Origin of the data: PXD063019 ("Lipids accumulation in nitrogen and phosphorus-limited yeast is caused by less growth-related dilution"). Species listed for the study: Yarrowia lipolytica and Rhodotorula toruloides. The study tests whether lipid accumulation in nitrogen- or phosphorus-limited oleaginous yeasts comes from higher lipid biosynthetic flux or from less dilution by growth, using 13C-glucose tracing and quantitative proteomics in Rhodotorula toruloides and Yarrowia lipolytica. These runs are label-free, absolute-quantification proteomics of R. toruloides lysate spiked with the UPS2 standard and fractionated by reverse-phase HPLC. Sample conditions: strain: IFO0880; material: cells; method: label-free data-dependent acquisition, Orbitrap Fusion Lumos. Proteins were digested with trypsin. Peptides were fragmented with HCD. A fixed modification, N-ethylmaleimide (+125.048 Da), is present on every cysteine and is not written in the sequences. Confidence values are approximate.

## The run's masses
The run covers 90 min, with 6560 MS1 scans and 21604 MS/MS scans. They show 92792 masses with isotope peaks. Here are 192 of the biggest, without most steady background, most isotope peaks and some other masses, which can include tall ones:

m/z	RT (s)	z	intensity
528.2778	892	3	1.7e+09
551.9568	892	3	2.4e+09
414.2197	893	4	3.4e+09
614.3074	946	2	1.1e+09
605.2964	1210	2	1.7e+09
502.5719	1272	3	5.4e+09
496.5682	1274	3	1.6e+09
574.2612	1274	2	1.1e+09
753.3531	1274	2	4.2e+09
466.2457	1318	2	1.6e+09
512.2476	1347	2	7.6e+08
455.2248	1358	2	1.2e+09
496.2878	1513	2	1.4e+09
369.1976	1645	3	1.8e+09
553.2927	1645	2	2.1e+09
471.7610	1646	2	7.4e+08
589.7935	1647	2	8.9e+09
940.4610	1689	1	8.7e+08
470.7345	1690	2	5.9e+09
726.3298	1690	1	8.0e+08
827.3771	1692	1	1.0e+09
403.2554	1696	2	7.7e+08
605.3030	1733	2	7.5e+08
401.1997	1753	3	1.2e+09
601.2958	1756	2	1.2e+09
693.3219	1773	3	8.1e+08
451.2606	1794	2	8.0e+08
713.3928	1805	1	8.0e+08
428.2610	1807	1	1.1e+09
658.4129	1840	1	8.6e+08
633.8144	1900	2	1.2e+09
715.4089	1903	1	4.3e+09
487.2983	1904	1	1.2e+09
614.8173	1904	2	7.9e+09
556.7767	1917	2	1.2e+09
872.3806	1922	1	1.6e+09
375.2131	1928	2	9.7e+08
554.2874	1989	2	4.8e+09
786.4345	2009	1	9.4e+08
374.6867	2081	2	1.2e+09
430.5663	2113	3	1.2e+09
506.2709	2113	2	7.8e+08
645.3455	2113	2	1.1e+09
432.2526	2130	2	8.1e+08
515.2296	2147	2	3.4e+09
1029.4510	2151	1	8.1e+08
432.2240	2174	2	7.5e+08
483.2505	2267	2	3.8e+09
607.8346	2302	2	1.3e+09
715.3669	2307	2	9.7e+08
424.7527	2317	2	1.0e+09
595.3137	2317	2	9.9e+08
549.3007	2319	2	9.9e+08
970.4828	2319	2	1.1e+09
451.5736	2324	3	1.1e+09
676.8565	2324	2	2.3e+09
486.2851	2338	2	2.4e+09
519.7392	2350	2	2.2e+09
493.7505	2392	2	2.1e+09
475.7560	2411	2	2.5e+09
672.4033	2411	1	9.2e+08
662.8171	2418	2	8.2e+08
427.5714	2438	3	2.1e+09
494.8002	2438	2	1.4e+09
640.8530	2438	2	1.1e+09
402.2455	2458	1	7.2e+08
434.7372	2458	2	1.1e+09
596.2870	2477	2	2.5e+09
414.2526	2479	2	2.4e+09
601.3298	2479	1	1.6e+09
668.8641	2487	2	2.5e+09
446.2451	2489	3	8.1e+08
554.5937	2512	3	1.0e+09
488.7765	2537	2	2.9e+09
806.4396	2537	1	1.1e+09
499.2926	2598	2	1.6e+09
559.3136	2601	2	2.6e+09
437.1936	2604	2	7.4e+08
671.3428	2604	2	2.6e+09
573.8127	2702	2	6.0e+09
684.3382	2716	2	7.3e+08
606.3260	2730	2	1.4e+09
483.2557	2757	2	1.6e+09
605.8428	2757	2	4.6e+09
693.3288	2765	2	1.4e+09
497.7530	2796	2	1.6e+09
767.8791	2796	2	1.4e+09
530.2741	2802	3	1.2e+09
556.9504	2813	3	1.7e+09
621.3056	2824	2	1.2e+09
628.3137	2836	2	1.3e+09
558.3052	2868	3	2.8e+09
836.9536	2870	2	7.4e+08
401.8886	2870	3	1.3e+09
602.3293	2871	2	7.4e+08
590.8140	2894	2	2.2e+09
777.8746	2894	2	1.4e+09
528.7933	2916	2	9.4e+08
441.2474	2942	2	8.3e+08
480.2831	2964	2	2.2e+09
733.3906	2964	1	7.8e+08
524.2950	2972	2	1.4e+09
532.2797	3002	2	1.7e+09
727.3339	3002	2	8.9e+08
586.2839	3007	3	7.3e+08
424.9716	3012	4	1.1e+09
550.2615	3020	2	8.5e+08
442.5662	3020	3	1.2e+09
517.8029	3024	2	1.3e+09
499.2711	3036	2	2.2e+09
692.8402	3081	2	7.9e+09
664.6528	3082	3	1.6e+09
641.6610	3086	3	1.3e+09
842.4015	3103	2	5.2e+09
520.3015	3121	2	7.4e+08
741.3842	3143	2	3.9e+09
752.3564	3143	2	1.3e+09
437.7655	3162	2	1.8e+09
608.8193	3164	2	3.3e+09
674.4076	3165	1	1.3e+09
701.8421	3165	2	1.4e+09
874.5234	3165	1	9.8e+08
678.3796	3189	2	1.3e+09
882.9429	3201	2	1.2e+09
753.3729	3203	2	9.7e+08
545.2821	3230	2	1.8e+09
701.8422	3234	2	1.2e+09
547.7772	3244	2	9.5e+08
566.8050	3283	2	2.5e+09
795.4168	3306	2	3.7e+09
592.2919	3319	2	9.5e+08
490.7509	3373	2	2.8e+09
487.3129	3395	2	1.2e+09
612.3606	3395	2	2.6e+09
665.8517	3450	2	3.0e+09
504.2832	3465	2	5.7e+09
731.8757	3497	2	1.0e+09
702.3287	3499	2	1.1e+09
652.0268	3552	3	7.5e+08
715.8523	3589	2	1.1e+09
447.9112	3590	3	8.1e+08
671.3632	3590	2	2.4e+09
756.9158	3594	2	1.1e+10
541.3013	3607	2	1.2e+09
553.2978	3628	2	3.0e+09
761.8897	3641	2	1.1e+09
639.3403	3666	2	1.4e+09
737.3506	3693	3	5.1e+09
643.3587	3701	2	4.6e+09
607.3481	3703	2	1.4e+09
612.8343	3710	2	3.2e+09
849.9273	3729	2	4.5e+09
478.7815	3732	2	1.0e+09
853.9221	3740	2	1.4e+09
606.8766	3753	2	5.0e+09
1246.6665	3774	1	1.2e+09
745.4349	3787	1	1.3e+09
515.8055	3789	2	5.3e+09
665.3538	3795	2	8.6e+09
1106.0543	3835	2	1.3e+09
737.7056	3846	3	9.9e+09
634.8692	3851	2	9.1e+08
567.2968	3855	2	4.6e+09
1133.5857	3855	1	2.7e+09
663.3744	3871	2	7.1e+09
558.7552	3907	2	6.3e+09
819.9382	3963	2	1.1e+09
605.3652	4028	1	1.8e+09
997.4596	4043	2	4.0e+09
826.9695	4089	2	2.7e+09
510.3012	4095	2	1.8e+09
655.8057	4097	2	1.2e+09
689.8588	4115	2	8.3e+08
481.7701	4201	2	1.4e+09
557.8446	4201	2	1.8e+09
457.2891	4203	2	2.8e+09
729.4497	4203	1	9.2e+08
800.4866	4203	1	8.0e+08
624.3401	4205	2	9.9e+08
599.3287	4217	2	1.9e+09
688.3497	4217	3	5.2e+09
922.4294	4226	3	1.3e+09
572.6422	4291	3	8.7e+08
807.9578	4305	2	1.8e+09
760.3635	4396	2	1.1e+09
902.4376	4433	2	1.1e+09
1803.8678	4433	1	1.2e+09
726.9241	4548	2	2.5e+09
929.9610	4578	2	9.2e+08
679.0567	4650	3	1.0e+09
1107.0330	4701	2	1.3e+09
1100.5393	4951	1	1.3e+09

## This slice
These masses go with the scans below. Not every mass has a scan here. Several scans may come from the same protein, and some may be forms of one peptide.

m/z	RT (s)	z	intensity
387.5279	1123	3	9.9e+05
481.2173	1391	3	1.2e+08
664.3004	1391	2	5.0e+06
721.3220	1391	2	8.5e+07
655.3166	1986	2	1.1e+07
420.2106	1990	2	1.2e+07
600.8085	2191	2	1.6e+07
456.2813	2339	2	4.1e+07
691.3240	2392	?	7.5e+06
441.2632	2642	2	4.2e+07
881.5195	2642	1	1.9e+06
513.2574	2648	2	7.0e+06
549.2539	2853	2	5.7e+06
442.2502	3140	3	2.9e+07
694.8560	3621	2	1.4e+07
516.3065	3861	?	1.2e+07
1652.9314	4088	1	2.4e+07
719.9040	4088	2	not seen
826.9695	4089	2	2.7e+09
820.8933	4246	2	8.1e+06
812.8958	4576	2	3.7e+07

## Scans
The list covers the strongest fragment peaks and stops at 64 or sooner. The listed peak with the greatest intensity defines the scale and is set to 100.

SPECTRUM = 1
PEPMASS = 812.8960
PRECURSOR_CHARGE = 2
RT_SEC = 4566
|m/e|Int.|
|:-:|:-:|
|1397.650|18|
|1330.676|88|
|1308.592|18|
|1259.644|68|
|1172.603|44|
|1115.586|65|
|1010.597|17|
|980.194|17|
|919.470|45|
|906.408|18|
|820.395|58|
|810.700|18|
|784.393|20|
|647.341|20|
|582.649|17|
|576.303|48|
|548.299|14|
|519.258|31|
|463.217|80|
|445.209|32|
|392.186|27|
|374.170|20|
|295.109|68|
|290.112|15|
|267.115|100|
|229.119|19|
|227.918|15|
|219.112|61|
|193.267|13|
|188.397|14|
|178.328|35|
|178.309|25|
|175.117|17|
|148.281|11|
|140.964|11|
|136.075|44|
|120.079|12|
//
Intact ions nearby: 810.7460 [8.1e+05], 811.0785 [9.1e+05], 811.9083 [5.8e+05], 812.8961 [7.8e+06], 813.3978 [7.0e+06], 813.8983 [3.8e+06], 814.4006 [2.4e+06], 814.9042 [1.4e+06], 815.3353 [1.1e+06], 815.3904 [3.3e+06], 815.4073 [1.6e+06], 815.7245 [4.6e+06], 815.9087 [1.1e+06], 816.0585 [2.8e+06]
Ranked matches: {"YMASGPVVAMVWEGK": "firm, 99%"}
Explained peaks:
Y immonium: 136.075
a2: 267.115
b2: 295.109
y4: 519.258
y7: 820.395
y8: 919.470
y10: 1115.586
y11: 1172.603
y12: 1259.644
y13: 1330.676

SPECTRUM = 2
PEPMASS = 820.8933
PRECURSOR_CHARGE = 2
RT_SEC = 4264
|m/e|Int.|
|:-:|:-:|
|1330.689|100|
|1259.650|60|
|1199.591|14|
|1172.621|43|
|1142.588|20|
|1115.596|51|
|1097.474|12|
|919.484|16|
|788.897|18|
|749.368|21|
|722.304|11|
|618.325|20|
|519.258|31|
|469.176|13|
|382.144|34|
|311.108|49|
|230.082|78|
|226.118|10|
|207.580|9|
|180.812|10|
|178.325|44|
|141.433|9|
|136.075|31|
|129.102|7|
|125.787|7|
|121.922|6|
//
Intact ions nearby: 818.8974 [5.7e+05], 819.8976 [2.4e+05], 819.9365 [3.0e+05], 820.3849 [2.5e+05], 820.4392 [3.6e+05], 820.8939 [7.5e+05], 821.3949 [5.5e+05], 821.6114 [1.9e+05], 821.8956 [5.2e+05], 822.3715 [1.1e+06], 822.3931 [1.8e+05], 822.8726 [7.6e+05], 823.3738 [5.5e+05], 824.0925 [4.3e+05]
Compared with scan 1, this peptide measures about 15.99 Da heavier. The peaks in common include scan 1's y4, y8, y10, y11, y12 and y13. Shifted by that mass: scan 1's b2 to 311.108.
Ranked matches: {"YM[+15.9949]ASGPVVAMVWEGK": "firm, 99%"}
Explained peaks:
y1-H2O: 129.102
Y immonium: 136.075
b2: 311.108
b3: 382.144
b4: 469.176
y4: 519.258
y5: 618.325
y6: 749.368
parent-CH4SO 2+: 788.897
y8: 919.484
y10: 1115.596
y11: 1172.621
y12: 1259.650
y13: 1330.689

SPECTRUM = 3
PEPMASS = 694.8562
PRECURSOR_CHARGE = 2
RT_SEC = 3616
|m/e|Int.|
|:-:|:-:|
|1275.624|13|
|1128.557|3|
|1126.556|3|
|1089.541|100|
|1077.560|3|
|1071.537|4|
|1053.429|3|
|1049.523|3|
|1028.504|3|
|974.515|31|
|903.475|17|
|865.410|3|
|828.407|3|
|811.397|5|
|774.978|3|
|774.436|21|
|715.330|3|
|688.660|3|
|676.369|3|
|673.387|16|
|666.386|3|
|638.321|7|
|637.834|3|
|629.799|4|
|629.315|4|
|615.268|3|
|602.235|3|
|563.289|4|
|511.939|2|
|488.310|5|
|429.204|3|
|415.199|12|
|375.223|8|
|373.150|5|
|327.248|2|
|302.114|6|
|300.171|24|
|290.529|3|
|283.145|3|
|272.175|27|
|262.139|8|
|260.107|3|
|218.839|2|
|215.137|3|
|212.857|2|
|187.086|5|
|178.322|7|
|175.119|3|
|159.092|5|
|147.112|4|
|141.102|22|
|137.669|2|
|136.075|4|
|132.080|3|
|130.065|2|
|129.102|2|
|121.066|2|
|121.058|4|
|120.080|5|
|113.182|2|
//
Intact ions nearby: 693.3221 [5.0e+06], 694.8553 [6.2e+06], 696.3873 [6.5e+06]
Ranked matches: {"IWDAETGQLLDK": "firm, 99%"}
Explained peaks:
y1-H2O: 129.102
y1: 147.112
W immonium: 159.092
y2: 262.139
a2: 272.175
b2: 300.171
internal-WD: 302.114
internal-WDA: 373.150
y3: 375.223
b3: 415.199
y4: 488.310
b5: 615.268
y11-H2O 2+: 629.315
y11-NH3 2+: 629.799
y11 2+: 638.321
y6: 673.387
y7: 774.436
y8: 903.475
y9: 974.515
y10-H2O: 1071.537
y10: 1089.541
y11: 1275.624

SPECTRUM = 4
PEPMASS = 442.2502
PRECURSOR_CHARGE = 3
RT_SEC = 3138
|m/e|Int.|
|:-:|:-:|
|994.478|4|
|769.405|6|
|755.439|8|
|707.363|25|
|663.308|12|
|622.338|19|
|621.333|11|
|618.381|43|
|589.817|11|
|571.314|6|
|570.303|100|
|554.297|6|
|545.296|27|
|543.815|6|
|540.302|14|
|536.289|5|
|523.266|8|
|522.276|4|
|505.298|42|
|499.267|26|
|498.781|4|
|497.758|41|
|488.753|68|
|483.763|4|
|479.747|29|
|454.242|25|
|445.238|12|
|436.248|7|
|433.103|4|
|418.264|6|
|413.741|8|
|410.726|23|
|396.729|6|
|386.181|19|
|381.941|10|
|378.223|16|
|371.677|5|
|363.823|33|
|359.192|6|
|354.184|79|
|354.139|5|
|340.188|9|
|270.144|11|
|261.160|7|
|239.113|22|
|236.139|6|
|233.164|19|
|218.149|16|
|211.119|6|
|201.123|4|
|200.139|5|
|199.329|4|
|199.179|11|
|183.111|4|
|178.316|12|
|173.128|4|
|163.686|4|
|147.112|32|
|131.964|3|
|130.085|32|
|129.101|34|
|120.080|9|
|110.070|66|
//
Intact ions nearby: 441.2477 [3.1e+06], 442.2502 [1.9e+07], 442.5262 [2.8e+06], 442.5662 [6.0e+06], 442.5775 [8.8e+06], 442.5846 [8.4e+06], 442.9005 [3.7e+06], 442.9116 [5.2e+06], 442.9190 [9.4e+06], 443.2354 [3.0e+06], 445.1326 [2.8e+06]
Ranked matches: not identified

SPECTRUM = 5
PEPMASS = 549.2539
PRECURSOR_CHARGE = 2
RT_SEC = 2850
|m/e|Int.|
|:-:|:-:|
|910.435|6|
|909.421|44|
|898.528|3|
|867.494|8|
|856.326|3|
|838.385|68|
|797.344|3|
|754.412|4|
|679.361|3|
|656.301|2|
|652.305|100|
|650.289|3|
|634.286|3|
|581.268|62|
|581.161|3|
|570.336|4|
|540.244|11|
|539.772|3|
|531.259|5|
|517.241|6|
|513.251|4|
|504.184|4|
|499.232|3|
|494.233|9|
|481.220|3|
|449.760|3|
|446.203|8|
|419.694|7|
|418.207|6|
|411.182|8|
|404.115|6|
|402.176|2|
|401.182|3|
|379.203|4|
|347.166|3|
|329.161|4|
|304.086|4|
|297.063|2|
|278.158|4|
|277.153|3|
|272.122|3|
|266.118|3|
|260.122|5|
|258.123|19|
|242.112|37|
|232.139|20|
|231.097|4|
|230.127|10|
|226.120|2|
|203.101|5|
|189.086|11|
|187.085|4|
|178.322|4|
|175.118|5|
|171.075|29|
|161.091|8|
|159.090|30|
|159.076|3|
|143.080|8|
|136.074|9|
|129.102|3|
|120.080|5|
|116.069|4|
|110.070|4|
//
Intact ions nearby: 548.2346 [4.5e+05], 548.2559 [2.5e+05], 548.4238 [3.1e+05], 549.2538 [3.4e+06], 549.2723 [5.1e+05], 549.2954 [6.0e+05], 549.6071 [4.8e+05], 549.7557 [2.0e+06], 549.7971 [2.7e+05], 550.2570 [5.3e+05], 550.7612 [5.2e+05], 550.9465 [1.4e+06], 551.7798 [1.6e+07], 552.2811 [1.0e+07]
Ranked matches: {"STAWASFDGR": "firm, 99%"}
Explained peaks:
F immonium: 120.080
internal-AS: 159.076
W immonium: 159.090
a2: 161.091
b2-H2O: 171.075
y1: 175.118
b2: 189.086
internal-AW-CO: 230.127
y2: 232.139
b3-H2O: 242.112
internal-AW: 258.123
b3: 260.122
y3-H2O: 329.161
y3: 347.166
y7-NH3 2+: 411.182
a4: 418.207
y7 2+: 419.694
b4: 446.203
y4: 494.233
b5-H2O: 499.232
b5: 517.241
parent-H2O 2+: 540.244
y5: 581.268
y6-H2O: 634.286
y6: 652.305
y7: 838.385
y8: 909.421

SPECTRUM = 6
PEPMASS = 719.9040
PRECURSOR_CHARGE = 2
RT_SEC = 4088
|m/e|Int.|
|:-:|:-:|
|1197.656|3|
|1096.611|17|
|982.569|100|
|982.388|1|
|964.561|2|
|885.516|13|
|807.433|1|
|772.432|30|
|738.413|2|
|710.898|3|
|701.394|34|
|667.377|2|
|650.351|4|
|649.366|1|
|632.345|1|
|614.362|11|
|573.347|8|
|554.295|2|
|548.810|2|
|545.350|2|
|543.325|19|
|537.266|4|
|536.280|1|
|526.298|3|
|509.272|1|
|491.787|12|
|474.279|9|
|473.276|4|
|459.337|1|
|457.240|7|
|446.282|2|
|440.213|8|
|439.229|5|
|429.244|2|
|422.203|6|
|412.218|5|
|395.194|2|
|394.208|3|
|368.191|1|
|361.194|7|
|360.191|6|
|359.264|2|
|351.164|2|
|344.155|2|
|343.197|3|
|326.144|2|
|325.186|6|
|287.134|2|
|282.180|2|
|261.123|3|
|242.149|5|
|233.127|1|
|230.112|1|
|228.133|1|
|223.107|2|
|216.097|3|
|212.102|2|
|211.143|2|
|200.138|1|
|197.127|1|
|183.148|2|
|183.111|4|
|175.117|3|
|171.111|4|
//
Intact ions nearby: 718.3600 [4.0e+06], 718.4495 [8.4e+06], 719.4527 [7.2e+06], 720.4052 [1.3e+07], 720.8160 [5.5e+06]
Ranked matches: {"LGATNPLASAPGTIR": "firm, 99%"}
Explained peaks:
b2: 171.111
y1: 175.117
internal-PL-CO: 183.148
internal-PL: 211.143
internal-NP: 212.102
internal-TN: 216.097
internal-GAT: 230.112
b3: 242.149
internal-PLA: 282.180
internal-ATN: 287.134
b4-H2O: 325.186
b4: 343.197
internal-GATN: 344.155
y4-NH3: 429.244
b5-H2O: 439.229
b5-NH3: 440.213
b5: 457.240
y10 2+: 491.787
y5-NH3: 526.298
b6-H2O: 536.280
b6-NH3: 537.266
y5: 543.325
y11 2+: 548.810
b6: 554.295
y6: 614.362
b7-H2O: 649.366
b7-NH3: 650.351
b7: 667.377
y7: 701.394
parent-H2O 2+: 710.898
b8: 738.413
y8: 772.432
b9-H2O: 807.433
y9: 885.516
y10-H2O: 964.561
y10: 982.569
y11: 1096.611
y12: 1197.656

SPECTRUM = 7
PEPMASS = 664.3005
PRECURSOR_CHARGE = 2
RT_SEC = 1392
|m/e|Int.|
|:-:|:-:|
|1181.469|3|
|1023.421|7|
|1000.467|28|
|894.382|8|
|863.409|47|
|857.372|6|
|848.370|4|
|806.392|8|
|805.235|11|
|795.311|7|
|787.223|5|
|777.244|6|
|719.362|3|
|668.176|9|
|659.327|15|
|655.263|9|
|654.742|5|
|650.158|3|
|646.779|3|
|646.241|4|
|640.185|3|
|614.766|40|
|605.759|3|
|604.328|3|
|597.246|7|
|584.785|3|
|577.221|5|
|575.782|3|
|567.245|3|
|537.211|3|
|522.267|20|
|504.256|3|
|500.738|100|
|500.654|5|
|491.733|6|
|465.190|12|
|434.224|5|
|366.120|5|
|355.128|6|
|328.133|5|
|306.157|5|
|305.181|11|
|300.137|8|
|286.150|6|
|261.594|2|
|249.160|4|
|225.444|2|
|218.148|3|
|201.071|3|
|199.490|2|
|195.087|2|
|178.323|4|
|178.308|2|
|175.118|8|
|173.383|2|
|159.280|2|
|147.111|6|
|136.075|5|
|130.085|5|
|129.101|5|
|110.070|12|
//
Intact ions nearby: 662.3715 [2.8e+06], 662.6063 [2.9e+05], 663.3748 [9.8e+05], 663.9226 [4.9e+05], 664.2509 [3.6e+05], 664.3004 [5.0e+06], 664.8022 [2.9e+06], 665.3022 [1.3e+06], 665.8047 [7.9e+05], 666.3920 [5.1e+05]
Ranked matches: {"VCHGSDAVESAK": "firm, 99%"}
Explained peaks:
H immonium: 110.070
y1-H2O: 129.101
y1-NH3: 130.085
y1: 147.111
internal-HG: 195.087
y2: 218.148
a2: 300.137
y3: 305.181
b2: 328.133
internal-CH: 366.120
y4: 434.224
b3: 465.190
y10-H2O 2+: 491.733
y10 2+: 500.738
y6: 604.328
y11-H2O 2+: 605.759
y11 2+: 614.766
y7: 719.362
b7: 795.311
y8: 806.392
y9: 863.409
b8: 894.382
y10: 1000.467
b9: 1023.421

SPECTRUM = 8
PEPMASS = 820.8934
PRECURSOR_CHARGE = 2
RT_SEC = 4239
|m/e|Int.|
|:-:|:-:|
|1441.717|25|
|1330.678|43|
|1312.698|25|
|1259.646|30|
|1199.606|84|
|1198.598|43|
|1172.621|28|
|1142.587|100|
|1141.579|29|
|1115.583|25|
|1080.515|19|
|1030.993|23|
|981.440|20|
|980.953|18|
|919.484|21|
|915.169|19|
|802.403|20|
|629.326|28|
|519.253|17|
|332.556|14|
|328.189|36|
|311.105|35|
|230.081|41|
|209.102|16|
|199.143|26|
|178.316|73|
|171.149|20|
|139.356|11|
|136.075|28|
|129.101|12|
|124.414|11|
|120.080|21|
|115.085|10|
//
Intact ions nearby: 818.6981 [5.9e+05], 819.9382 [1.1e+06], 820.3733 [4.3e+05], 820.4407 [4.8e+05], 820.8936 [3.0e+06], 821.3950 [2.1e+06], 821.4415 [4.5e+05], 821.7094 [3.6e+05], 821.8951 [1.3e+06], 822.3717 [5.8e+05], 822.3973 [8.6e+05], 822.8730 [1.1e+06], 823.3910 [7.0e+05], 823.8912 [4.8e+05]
Same precursor as scan 2 and at about the same time. Recurring here: that scan's b2, y4, y8, y10, y11, y12 and y13.
Ranked matches: {"YM[+15.9949]ASGPVVAMVWEGK": "good, 90%"}
Explained peaks:
y1-H2O: 129.101
Y immonium: 136.075
b2: 311.105
y4: 519.253
y7-H2O: 802.403
y8: 919.484
y10: 1115.583
y11: 1172.621
y12: 1259.646
y13: 1330.678

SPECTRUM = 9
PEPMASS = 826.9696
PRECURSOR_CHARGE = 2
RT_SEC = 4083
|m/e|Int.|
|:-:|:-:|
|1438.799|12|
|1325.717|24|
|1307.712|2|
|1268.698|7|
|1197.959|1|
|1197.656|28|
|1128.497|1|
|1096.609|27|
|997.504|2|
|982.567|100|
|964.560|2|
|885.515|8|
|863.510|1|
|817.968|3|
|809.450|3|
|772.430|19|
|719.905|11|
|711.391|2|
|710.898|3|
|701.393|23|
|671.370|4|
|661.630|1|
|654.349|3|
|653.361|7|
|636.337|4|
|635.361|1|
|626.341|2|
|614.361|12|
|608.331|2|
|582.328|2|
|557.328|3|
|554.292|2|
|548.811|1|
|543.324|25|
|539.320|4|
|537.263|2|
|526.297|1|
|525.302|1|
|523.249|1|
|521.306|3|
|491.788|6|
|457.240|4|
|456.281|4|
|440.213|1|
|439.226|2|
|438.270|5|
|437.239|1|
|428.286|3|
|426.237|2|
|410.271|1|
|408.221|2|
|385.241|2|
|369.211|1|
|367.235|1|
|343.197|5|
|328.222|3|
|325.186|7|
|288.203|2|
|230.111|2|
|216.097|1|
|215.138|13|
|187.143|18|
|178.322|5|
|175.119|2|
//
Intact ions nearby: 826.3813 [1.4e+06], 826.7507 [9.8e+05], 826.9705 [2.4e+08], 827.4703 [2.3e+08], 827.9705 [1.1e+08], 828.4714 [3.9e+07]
Against scan 6, this peptide measures about 214.13 Da heavier. Shared peaks include that scan's y7, y8, y9, y10, y10 2+, y11, y11 2+ and y12. Moved by the same mass: scan 6's b2 to 385.241 (b4 here), b3 to 456.281 (b5 here), b4 to 557.328 (b6 here), b5 to 671.370 (b7 here).
Ranked matches: {"TILGATNPLASAPGTIR": "firm, 99%"}
Explained peaks:
y1: 175.119
a2: 187.143
b2: 215.138
internal-TN: 216.097
internal-GAT: 230.111
y2: 288.203
internal-NPL: 325.186
b3: 328.222
internal-LGAT: 343.197
b4-H2O: 367.235
internal-PLAS: 369.211
b4: 385.241
internal-TNPL: 426.237
a5: 428.286
b5-H2O: 438.270
b5: 456.281
y10 2+: 491.788
y5-NH3: 526.297
b6-H2O: 539.320
y5: 543.324
y11 2+: 548.811
b6: 557.328
y6: 614.361
y13-NH3 2+: 626.341
b7-H2O: 653.361
b7-NH3: 654.349
b7: 671.370
y7: 701.393
y15-H2O 2+: 710.898
y15-NH3 2+: 711.391
y15 2+: 719.905
y8: 772.430
parent-H2O 2+: 817.968
y9: 885.515
y10-H2O: 964.560
y10: 982.567
y11: 1096.609
y12: 1197.656
y13: 1268.698
y14-H2O: 1307.712
y14: 1325.717
y15: 1438.799

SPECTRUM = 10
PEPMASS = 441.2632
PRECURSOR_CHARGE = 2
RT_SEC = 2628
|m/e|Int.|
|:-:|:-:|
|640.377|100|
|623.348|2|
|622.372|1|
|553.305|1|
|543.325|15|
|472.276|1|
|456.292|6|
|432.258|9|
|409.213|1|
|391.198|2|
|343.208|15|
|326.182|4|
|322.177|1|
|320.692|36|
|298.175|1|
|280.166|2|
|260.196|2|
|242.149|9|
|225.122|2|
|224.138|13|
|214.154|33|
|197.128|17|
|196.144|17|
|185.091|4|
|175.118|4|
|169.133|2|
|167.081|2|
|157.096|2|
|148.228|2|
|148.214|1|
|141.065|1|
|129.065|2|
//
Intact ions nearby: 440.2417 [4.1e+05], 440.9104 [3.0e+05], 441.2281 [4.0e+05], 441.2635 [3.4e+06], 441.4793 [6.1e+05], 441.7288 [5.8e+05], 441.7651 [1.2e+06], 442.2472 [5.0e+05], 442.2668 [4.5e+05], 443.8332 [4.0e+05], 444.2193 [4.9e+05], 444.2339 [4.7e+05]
Ranked matches: {"QLPSLPAR": "good, 95%"}
Explained peaks:
internal-PS-CO: 157.096
internal-PS-H2O: 167.081
y1: 175.118
internal-PS: 185.091
a2: 214.154
b2-H2O: 224.138
b2-NH3: 225.122
b2: 242.149
internal-LPS-H2O: 280.166
internal-LPS: 298.175
y6 2+: 320.692
b3-NH3: 322.177
y3-NH3: 326.182
y3: 343.208
parent-H2O 2+: 432.258
y4: 456.292
y5: 543.325
y6-H2O: 622.372
y6-NH3: 623.348
y6: 640.377

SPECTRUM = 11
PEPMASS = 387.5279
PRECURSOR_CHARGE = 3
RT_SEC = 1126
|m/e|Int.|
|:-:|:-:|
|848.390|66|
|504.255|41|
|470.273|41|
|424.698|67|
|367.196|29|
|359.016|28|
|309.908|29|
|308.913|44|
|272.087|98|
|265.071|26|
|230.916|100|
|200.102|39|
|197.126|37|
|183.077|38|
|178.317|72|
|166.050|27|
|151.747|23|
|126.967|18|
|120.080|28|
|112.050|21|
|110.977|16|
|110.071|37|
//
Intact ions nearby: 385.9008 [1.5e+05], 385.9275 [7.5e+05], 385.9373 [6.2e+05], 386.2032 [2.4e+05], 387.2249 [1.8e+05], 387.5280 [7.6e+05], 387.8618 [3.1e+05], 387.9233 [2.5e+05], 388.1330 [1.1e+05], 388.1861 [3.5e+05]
Ranked matches: no confident match

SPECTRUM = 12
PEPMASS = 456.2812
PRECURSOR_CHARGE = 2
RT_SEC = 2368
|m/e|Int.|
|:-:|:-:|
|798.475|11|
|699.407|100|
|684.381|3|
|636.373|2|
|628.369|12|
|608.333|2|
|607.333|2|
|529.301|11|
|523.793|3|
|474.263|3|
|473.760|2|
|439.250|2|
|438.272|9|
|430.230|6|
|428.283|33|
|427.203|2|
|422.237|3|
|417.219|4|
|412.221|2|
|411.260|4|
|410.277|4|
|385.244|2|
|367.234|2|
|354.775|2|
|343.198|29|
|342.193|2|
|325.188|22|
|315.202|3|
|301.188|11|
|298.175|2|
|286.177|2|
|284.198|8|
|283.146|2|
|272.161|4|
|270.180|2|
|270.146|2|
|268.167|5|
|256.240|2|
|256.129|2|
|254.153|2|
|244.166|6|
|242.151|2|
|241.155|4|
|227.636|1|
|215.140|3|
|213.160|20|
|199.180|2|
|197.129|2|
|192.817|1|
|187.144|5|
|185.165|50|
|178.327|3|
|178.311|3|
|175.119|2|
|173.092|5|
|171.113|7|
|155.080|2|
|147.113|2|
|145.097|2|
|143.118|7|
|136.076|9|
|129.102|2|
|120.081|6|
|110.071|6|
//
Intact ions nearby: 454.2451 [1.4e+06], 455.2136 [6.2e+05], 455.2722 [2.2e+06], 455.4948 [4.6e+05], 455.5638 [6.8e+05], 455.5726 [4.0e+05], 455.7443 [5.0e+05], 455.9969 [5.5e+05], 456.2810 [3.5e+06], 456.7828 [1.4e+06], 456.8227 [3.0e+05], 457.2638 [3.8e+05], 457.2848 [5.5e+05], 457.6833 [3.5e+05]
Ranked matches: {"LVAVVEGPK": "firm, 99%"}
Explained peaks:
y1-H2O: 129.102
internal-VA-CO: 143.118
y1: 147.113
internal-GP: 155.080
internal-VA: 171.113
a2: 185.165
b2: 213.160
y2: 244.166
internal-VAV: 270.180
b3: 284.198
y3: 301.188
y4-H2O: 412.221
y4: 430.230
y5: 529.301
y6: 628.369
y7: 699.407
y8: 798.475

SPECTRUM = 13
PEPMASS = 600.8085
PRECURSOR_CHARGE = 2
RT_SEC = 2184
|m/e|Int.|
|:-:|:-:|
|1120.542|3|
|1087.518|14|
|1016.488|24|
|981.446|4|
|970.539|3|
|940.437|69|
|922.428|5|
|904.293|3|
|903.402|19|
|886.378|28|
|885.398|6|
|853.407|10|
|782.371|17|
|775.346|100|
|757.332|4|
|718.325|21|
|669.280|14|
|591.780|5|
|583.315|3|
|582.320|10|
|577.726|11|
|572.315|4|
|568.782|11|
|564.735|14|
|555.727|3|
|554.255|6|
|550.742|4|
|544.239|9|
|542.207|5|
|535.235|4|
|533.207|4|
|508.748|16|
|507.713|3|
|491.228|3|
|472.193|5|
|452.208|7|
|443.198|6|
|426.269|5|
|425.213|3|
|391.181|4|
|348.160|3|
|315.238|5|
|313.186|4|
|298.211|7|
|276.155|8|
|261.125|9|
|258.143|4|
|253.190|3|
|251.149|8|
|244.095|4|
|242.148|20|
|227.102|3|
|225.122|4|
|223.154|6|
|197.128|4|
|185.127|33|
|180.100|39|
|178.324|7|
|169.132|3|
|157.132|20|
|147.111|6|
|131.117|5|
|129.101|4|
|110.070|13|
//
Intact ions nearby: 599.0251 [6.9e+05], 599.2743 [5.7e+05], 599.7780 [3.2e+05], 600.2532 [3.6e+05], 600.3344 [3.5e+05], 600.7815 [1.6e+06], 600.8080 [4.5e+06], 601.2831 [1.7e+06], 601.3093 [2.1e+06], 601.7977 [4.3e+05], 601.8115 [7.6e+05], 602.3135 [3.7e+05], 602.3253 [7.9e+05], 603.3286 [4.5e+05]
Ranked matches: {"LALQGPTEDEK": "firm, 99%"}
Explained peaks:
y1-H2O: 129.101
y1: 147.111
a2: 157.132
b2: 185.127
internal-LQ: 242.148
y2-H2O: 258.143
y2: 276.155
b3: 298.211
internal-ALQ: 313.186
y3: 391.181
b4: 426.269
y8-H2O 2+: 443.198
y8 2+: 452.208
y9 2+: 508.748
y6: 718.325
y7-H2O: 757.332
y7: 775.346
y8-H2O: 885.398
y8-NH3: 886.378
y8: 903.402
y9: 1016.488
y10: 1087.518
Further peaks fit a co-eluting peptide: LM[+15.9949]SALDESYR/2 at m/z 600.78, with b2 261.125, b3 348.160, y3 425.213, y4 554.255, y5 669.280, y7 853.407, y8 940.437

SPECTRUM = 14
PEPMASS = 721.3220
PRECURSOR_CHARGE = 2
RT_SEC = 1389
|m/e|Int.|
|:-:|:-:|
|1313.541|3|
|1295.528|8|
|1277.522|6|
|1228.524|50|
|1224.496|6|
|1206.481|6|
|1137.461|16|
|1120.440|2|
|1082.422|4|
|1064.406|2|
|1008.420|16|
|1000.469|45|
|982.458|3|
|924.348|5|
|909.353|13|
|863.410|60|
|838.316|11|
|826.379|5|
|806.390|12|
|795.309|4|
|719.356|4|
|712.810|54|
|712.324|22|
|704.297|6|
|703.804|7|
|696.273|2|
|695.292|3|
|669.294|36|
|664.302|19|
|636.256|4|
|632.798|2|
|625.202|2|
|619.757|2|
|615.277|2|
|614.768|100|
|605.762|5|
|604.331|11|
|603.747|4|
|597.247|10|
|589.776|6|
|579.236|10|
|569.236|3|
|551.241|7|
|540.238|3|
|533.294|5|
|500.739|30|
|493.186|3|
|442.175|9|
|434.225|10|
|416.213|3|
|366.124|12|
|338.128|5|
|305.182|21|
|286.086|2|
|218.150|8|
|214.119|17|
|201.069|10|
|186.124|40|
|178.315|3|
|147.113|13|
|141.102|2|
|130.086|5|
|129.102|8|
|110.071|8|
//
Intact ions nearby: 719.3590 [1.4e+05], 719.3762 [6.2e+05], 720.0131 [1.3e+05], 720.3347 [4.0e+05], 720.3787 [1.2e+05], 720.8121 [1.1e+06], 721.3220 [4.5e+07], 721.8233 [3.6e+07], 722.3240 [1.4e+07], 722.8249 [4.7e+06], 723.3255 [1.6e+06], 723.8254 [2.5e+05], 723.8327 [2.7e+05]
Relative to scan 7, this peptide measures about 114.04 Da heavier. The two peak together, so the shorter may have broken off the longer in the ion source. Shared peaks include that scan's y4, y6, y7, y8, y9, y10, y10 2+ and y11 2+. Moved by the same mass: scan 7's b2 to 442.175 (b3 here), b3 to 579.236 (b4 here), b7 to 909.353 (b8 here), b8 to 1008.420 (b9 here), b9 to 1137.461 (b10 here).
Ranked matches: {"NVCHGSDAVESAK": "firm, 99%"}
Explained peaks:
H immonium: 110.071
y1-H2O: 129.102
y1-NH3: 130.086
y1: 147.113
a2: 186.124
b2: 214.119
y2: 218.150
y3: 305.182
internal-CH-CO: 338.128
internal-CH: 366.124
y4-H2O: 416.213
y4: 434.225
b3: 442.175
y10 2+: 500.739
y5: 533.294
a4: 551.241
b10 2+: 569.236
b4: 579.236
b11-H2O 2+: 603.747
y6: 604.331
y11-H2O 2+: 605.762
y11 2+: 614.768
b5: 636.256
y12 2+: 664.302
parent-H2O 2+: 712.324
parent-NH3 2+: 712.810
y7: 719.356
y8: 806.390
b7: 838.316
y9: 863.410
b8: 909.353
y10-H2O: 982.458
y10: 1000.469
b9: 1008.420
b10-NH3: 1120.440
b10: 1137.461
b11-H2O: 1206.481
b11: 1224.496
y11: 1228.524
b12-H2O: 1277.522
b12: 1295.528

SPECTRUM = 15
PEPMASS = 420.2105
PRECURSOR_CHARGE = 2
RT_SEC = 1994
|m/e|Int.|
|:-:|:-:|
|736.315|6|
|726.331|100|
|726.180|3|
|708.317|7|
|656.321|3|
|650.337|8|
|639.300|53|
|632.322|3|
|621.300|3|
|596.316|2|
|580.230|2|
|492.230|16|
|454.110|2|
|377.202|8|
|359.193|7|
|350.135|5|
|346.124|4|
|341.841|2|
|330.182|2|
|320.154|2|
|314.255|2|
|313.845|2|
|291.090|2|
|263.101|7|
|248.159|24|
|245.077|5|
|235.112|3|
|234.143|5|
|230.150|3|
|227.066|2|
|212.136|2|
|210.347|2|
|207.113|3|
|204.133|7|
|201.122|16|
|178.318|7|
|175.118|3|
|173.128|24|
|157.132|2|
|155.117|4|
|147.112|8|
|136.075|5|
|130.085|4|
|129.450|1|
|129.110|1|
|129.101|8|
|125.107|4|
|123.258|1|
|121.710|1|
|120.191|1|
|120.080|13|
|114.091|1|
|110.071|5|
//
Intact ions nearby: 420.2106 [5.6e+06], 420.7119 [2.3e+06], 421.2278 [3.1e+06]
Ranked matches: {"LSFDETK": "firm, 98%"}
Explained peaks:
F immonium: 120.080
y1-H2O: 129.101
y1-NH3: 130.085
y1: 147.112
a2: 173.128
b2: 201.122
internal-DE-H2O: 227.066
y2-H2O: 230.150
internal-DE: 245.077
y2: 248.159
internal-FD: 263.101
y5 2+: 320.154
b3-H2O: 330.182
internal-DET: 346.124
internal-SFD: 350.135
y3-H2O: 359.193
y3: 377.202
y4: 492.230
y5: 639.300
y6-H2O: 708.317
y6: 726.331

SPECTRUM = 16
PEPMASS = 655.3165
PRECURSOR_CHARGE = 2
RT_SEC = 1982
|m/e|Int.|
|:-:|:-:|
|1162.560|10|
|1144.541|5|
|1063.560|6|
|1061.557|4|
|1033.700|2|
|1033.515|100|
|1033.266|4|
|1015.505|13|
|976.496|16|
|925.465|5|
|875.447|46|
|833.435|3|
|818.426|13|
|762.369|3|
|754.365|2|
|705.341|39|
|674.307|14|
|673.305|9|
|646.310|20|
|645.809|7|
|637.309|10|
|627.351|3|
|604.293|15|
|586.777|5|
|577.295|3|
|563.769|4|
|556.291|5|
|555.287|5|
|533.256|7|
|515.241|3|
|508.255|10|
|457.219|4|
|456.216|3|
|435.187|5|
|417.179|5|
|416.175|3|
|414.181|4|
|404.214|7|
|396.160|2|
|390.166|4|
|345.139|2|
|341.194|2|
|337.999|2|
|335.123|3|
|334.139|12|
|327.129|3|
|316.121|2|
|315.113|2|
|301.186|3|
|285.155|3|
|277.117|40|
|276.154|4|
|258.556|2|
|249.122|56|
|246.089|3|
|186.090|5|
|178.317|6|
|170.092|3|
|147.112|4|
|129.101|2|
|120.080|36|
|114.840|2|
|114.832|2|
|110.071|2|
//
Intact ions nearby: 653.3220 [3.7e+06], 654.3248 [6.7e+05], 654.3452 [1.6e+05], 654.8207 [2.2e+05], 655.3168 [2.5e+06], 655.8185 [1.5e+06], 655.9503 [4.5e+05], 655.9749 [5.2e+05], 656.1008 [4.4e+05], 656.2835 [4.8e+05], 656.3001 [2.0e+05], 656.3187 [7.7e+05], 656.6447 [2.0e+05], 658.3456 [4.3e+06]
Ranked matches: {"FEGTGLTAEQEK": "firm, 99%"}
Explained peaks:
F immonium: 120.080
y1-H2O: 129.101
y1: 147.112
a2: 249.122
y2: 276.154
b2: 277.117
b3: 334.139
internal-EGTG: 345.139
y3: 404.214
b4-H2O: 417.179
b4: 435.187
y10-H2O 2+: 508.255
y4-H2O: 515.241
y4: 533.256
y5: 604.293
parent-H2O 2+: 646.310
y6: 705.341
y7: 818.426
y8: 875.447
y9: 976.496
y10-H2O: 1015.505
y10: 1033.515
y11-H2O: 1144.541
y11: 1162.560

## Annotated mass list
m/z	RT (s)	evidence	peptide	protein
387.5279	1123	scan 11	unassigned	-
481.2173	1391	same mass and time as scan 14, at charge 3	NVCHGSDAVESAK	Nucleoside diphosphate kinase (A0A0K3CM94)
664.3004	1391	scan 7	VCHGSDAVESAK	Nucleoside diphosphate kinase (A0A0K3CM94)
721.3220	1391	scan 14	NVCHGSDAVESAK	Nucleoside diphosphate kinase (A0A0K3CM94)
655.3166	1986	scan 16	FEGTGLTAEQEK	BY PROTMAP: gi|472585733|gb|EMS23284.1| ribosomal protein L1 superfamily protein [Rhodosporidium toruloides NP11] gi|647400578|emb|CDR46175.1| RHTO0S12e01244g1_1 [Rhodosporidium toruloides] (A0A0K3CQR5)
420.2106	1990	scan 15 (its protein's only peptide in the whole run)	LSFDETK	BY PROTMAP: gi|472580417|gb|EMS18221.1| kinesin family member 11 [Rhodosporidium toruloides NP11] gi|647403675|emb|CDR49759.1| RHTO0S32e00254g1_1 [Rhodosporidium toruloides] (A0A0K3CV08) (rests on one peptide)
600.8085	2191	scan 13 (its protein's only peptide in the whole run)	LALQGPTEDEK	Uncharacterized protein (A0A0K3CLZ3) (rests on one peptide)
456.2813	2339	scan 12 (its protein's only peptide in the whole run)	LVAVVEGPK	Polynucleotide 5'-hydroxyl-kinase GRC3 (A0A0K3CIY0) (rests on one peptide)
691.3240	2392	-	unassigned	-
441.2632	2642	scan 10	QLPSLPAR	BY PROTMAP: gi|472585733|gb|EMS23284.1| ribosomal protein L1 superfamily protein [Rhodosporidium toruloides NP11] gi|647400578|emb|CDR46175.1| RHTO0S12e01244g1_1 [Rhodosporidium toruloides] (A0A0K3CQR5)
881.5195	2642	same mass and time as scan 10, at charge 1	QLPSLPAR	BY PROTMAP: gi|472585733|gb|EMS23284.1| ribosomal protein L1 superfamily protein [Rhodosporidium toruloides NP11] gi|647400578|emb|CDR46175.1| RHTO0S12e01244g1_1 [Rhodosporidium toruloides] (A0A0K3CQR5)
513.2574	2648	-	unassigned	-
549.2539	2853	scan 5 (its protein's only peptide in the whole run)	STAWASFDGR	FGENESH: predicted gene_12.102 protein (A0A0K3CSB8) (rests on one peptide)
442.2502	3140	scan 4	unassigned	-
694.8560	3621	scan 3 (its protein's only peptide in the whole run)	IWDAETGQLLDK	WD40-repeat-containing domain protein (A0A2S9ZVW7) (rests on one peptide)
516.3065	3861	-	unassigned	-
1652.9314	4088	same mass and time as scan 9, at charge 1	TILGATNPLASAPGTIR	Nucleoside diphosphate kinase (A0A0K3CM94)
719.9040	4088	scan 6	LGATNPLASAPGTIR	Nucleoside diphosphate kinase (A0A0K3CM94)
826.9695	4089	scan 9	TILGATNPLASAPGTIR	Nucleoside diphosphate kinase (A0A0K3CM94)
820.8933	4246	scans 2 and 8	YM[+15.9949]ASGPVVAMVWEGK	Nucleoside diphosphate kinase (A0A0K3CM94)
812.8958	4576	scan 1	YMASGPVVAMVWEGK	Nucleoside diphosphate kinase (A0A0K3CM94)

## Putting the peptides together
- Scans 1, 2, 6, 7, 8, 9 and 14: 5 peptides of Nucleoside diphosphate kinase (FGENESH: predicted gene_7.522, A0A0K3CM94). These scans cover residues 64-78, 86-102 and 112-124 of its 149 residues.
- Scans 10 and 16: 2 peptides of BY PROTMAP: gi|472585733|gb|EMS23284.1| ribosomal protein L1 superfamily protein [Rhodosporidium toruloides NP11] gi|647400578|emb|CDR46175.1| RHTO0S12e01244g1_1 [Rhodosporidium toruloides] (FGENESH: predicted gene_14.206, A0A0K3CQR5). These scans cover residues 30-37 and 284-295 of its 389 residues.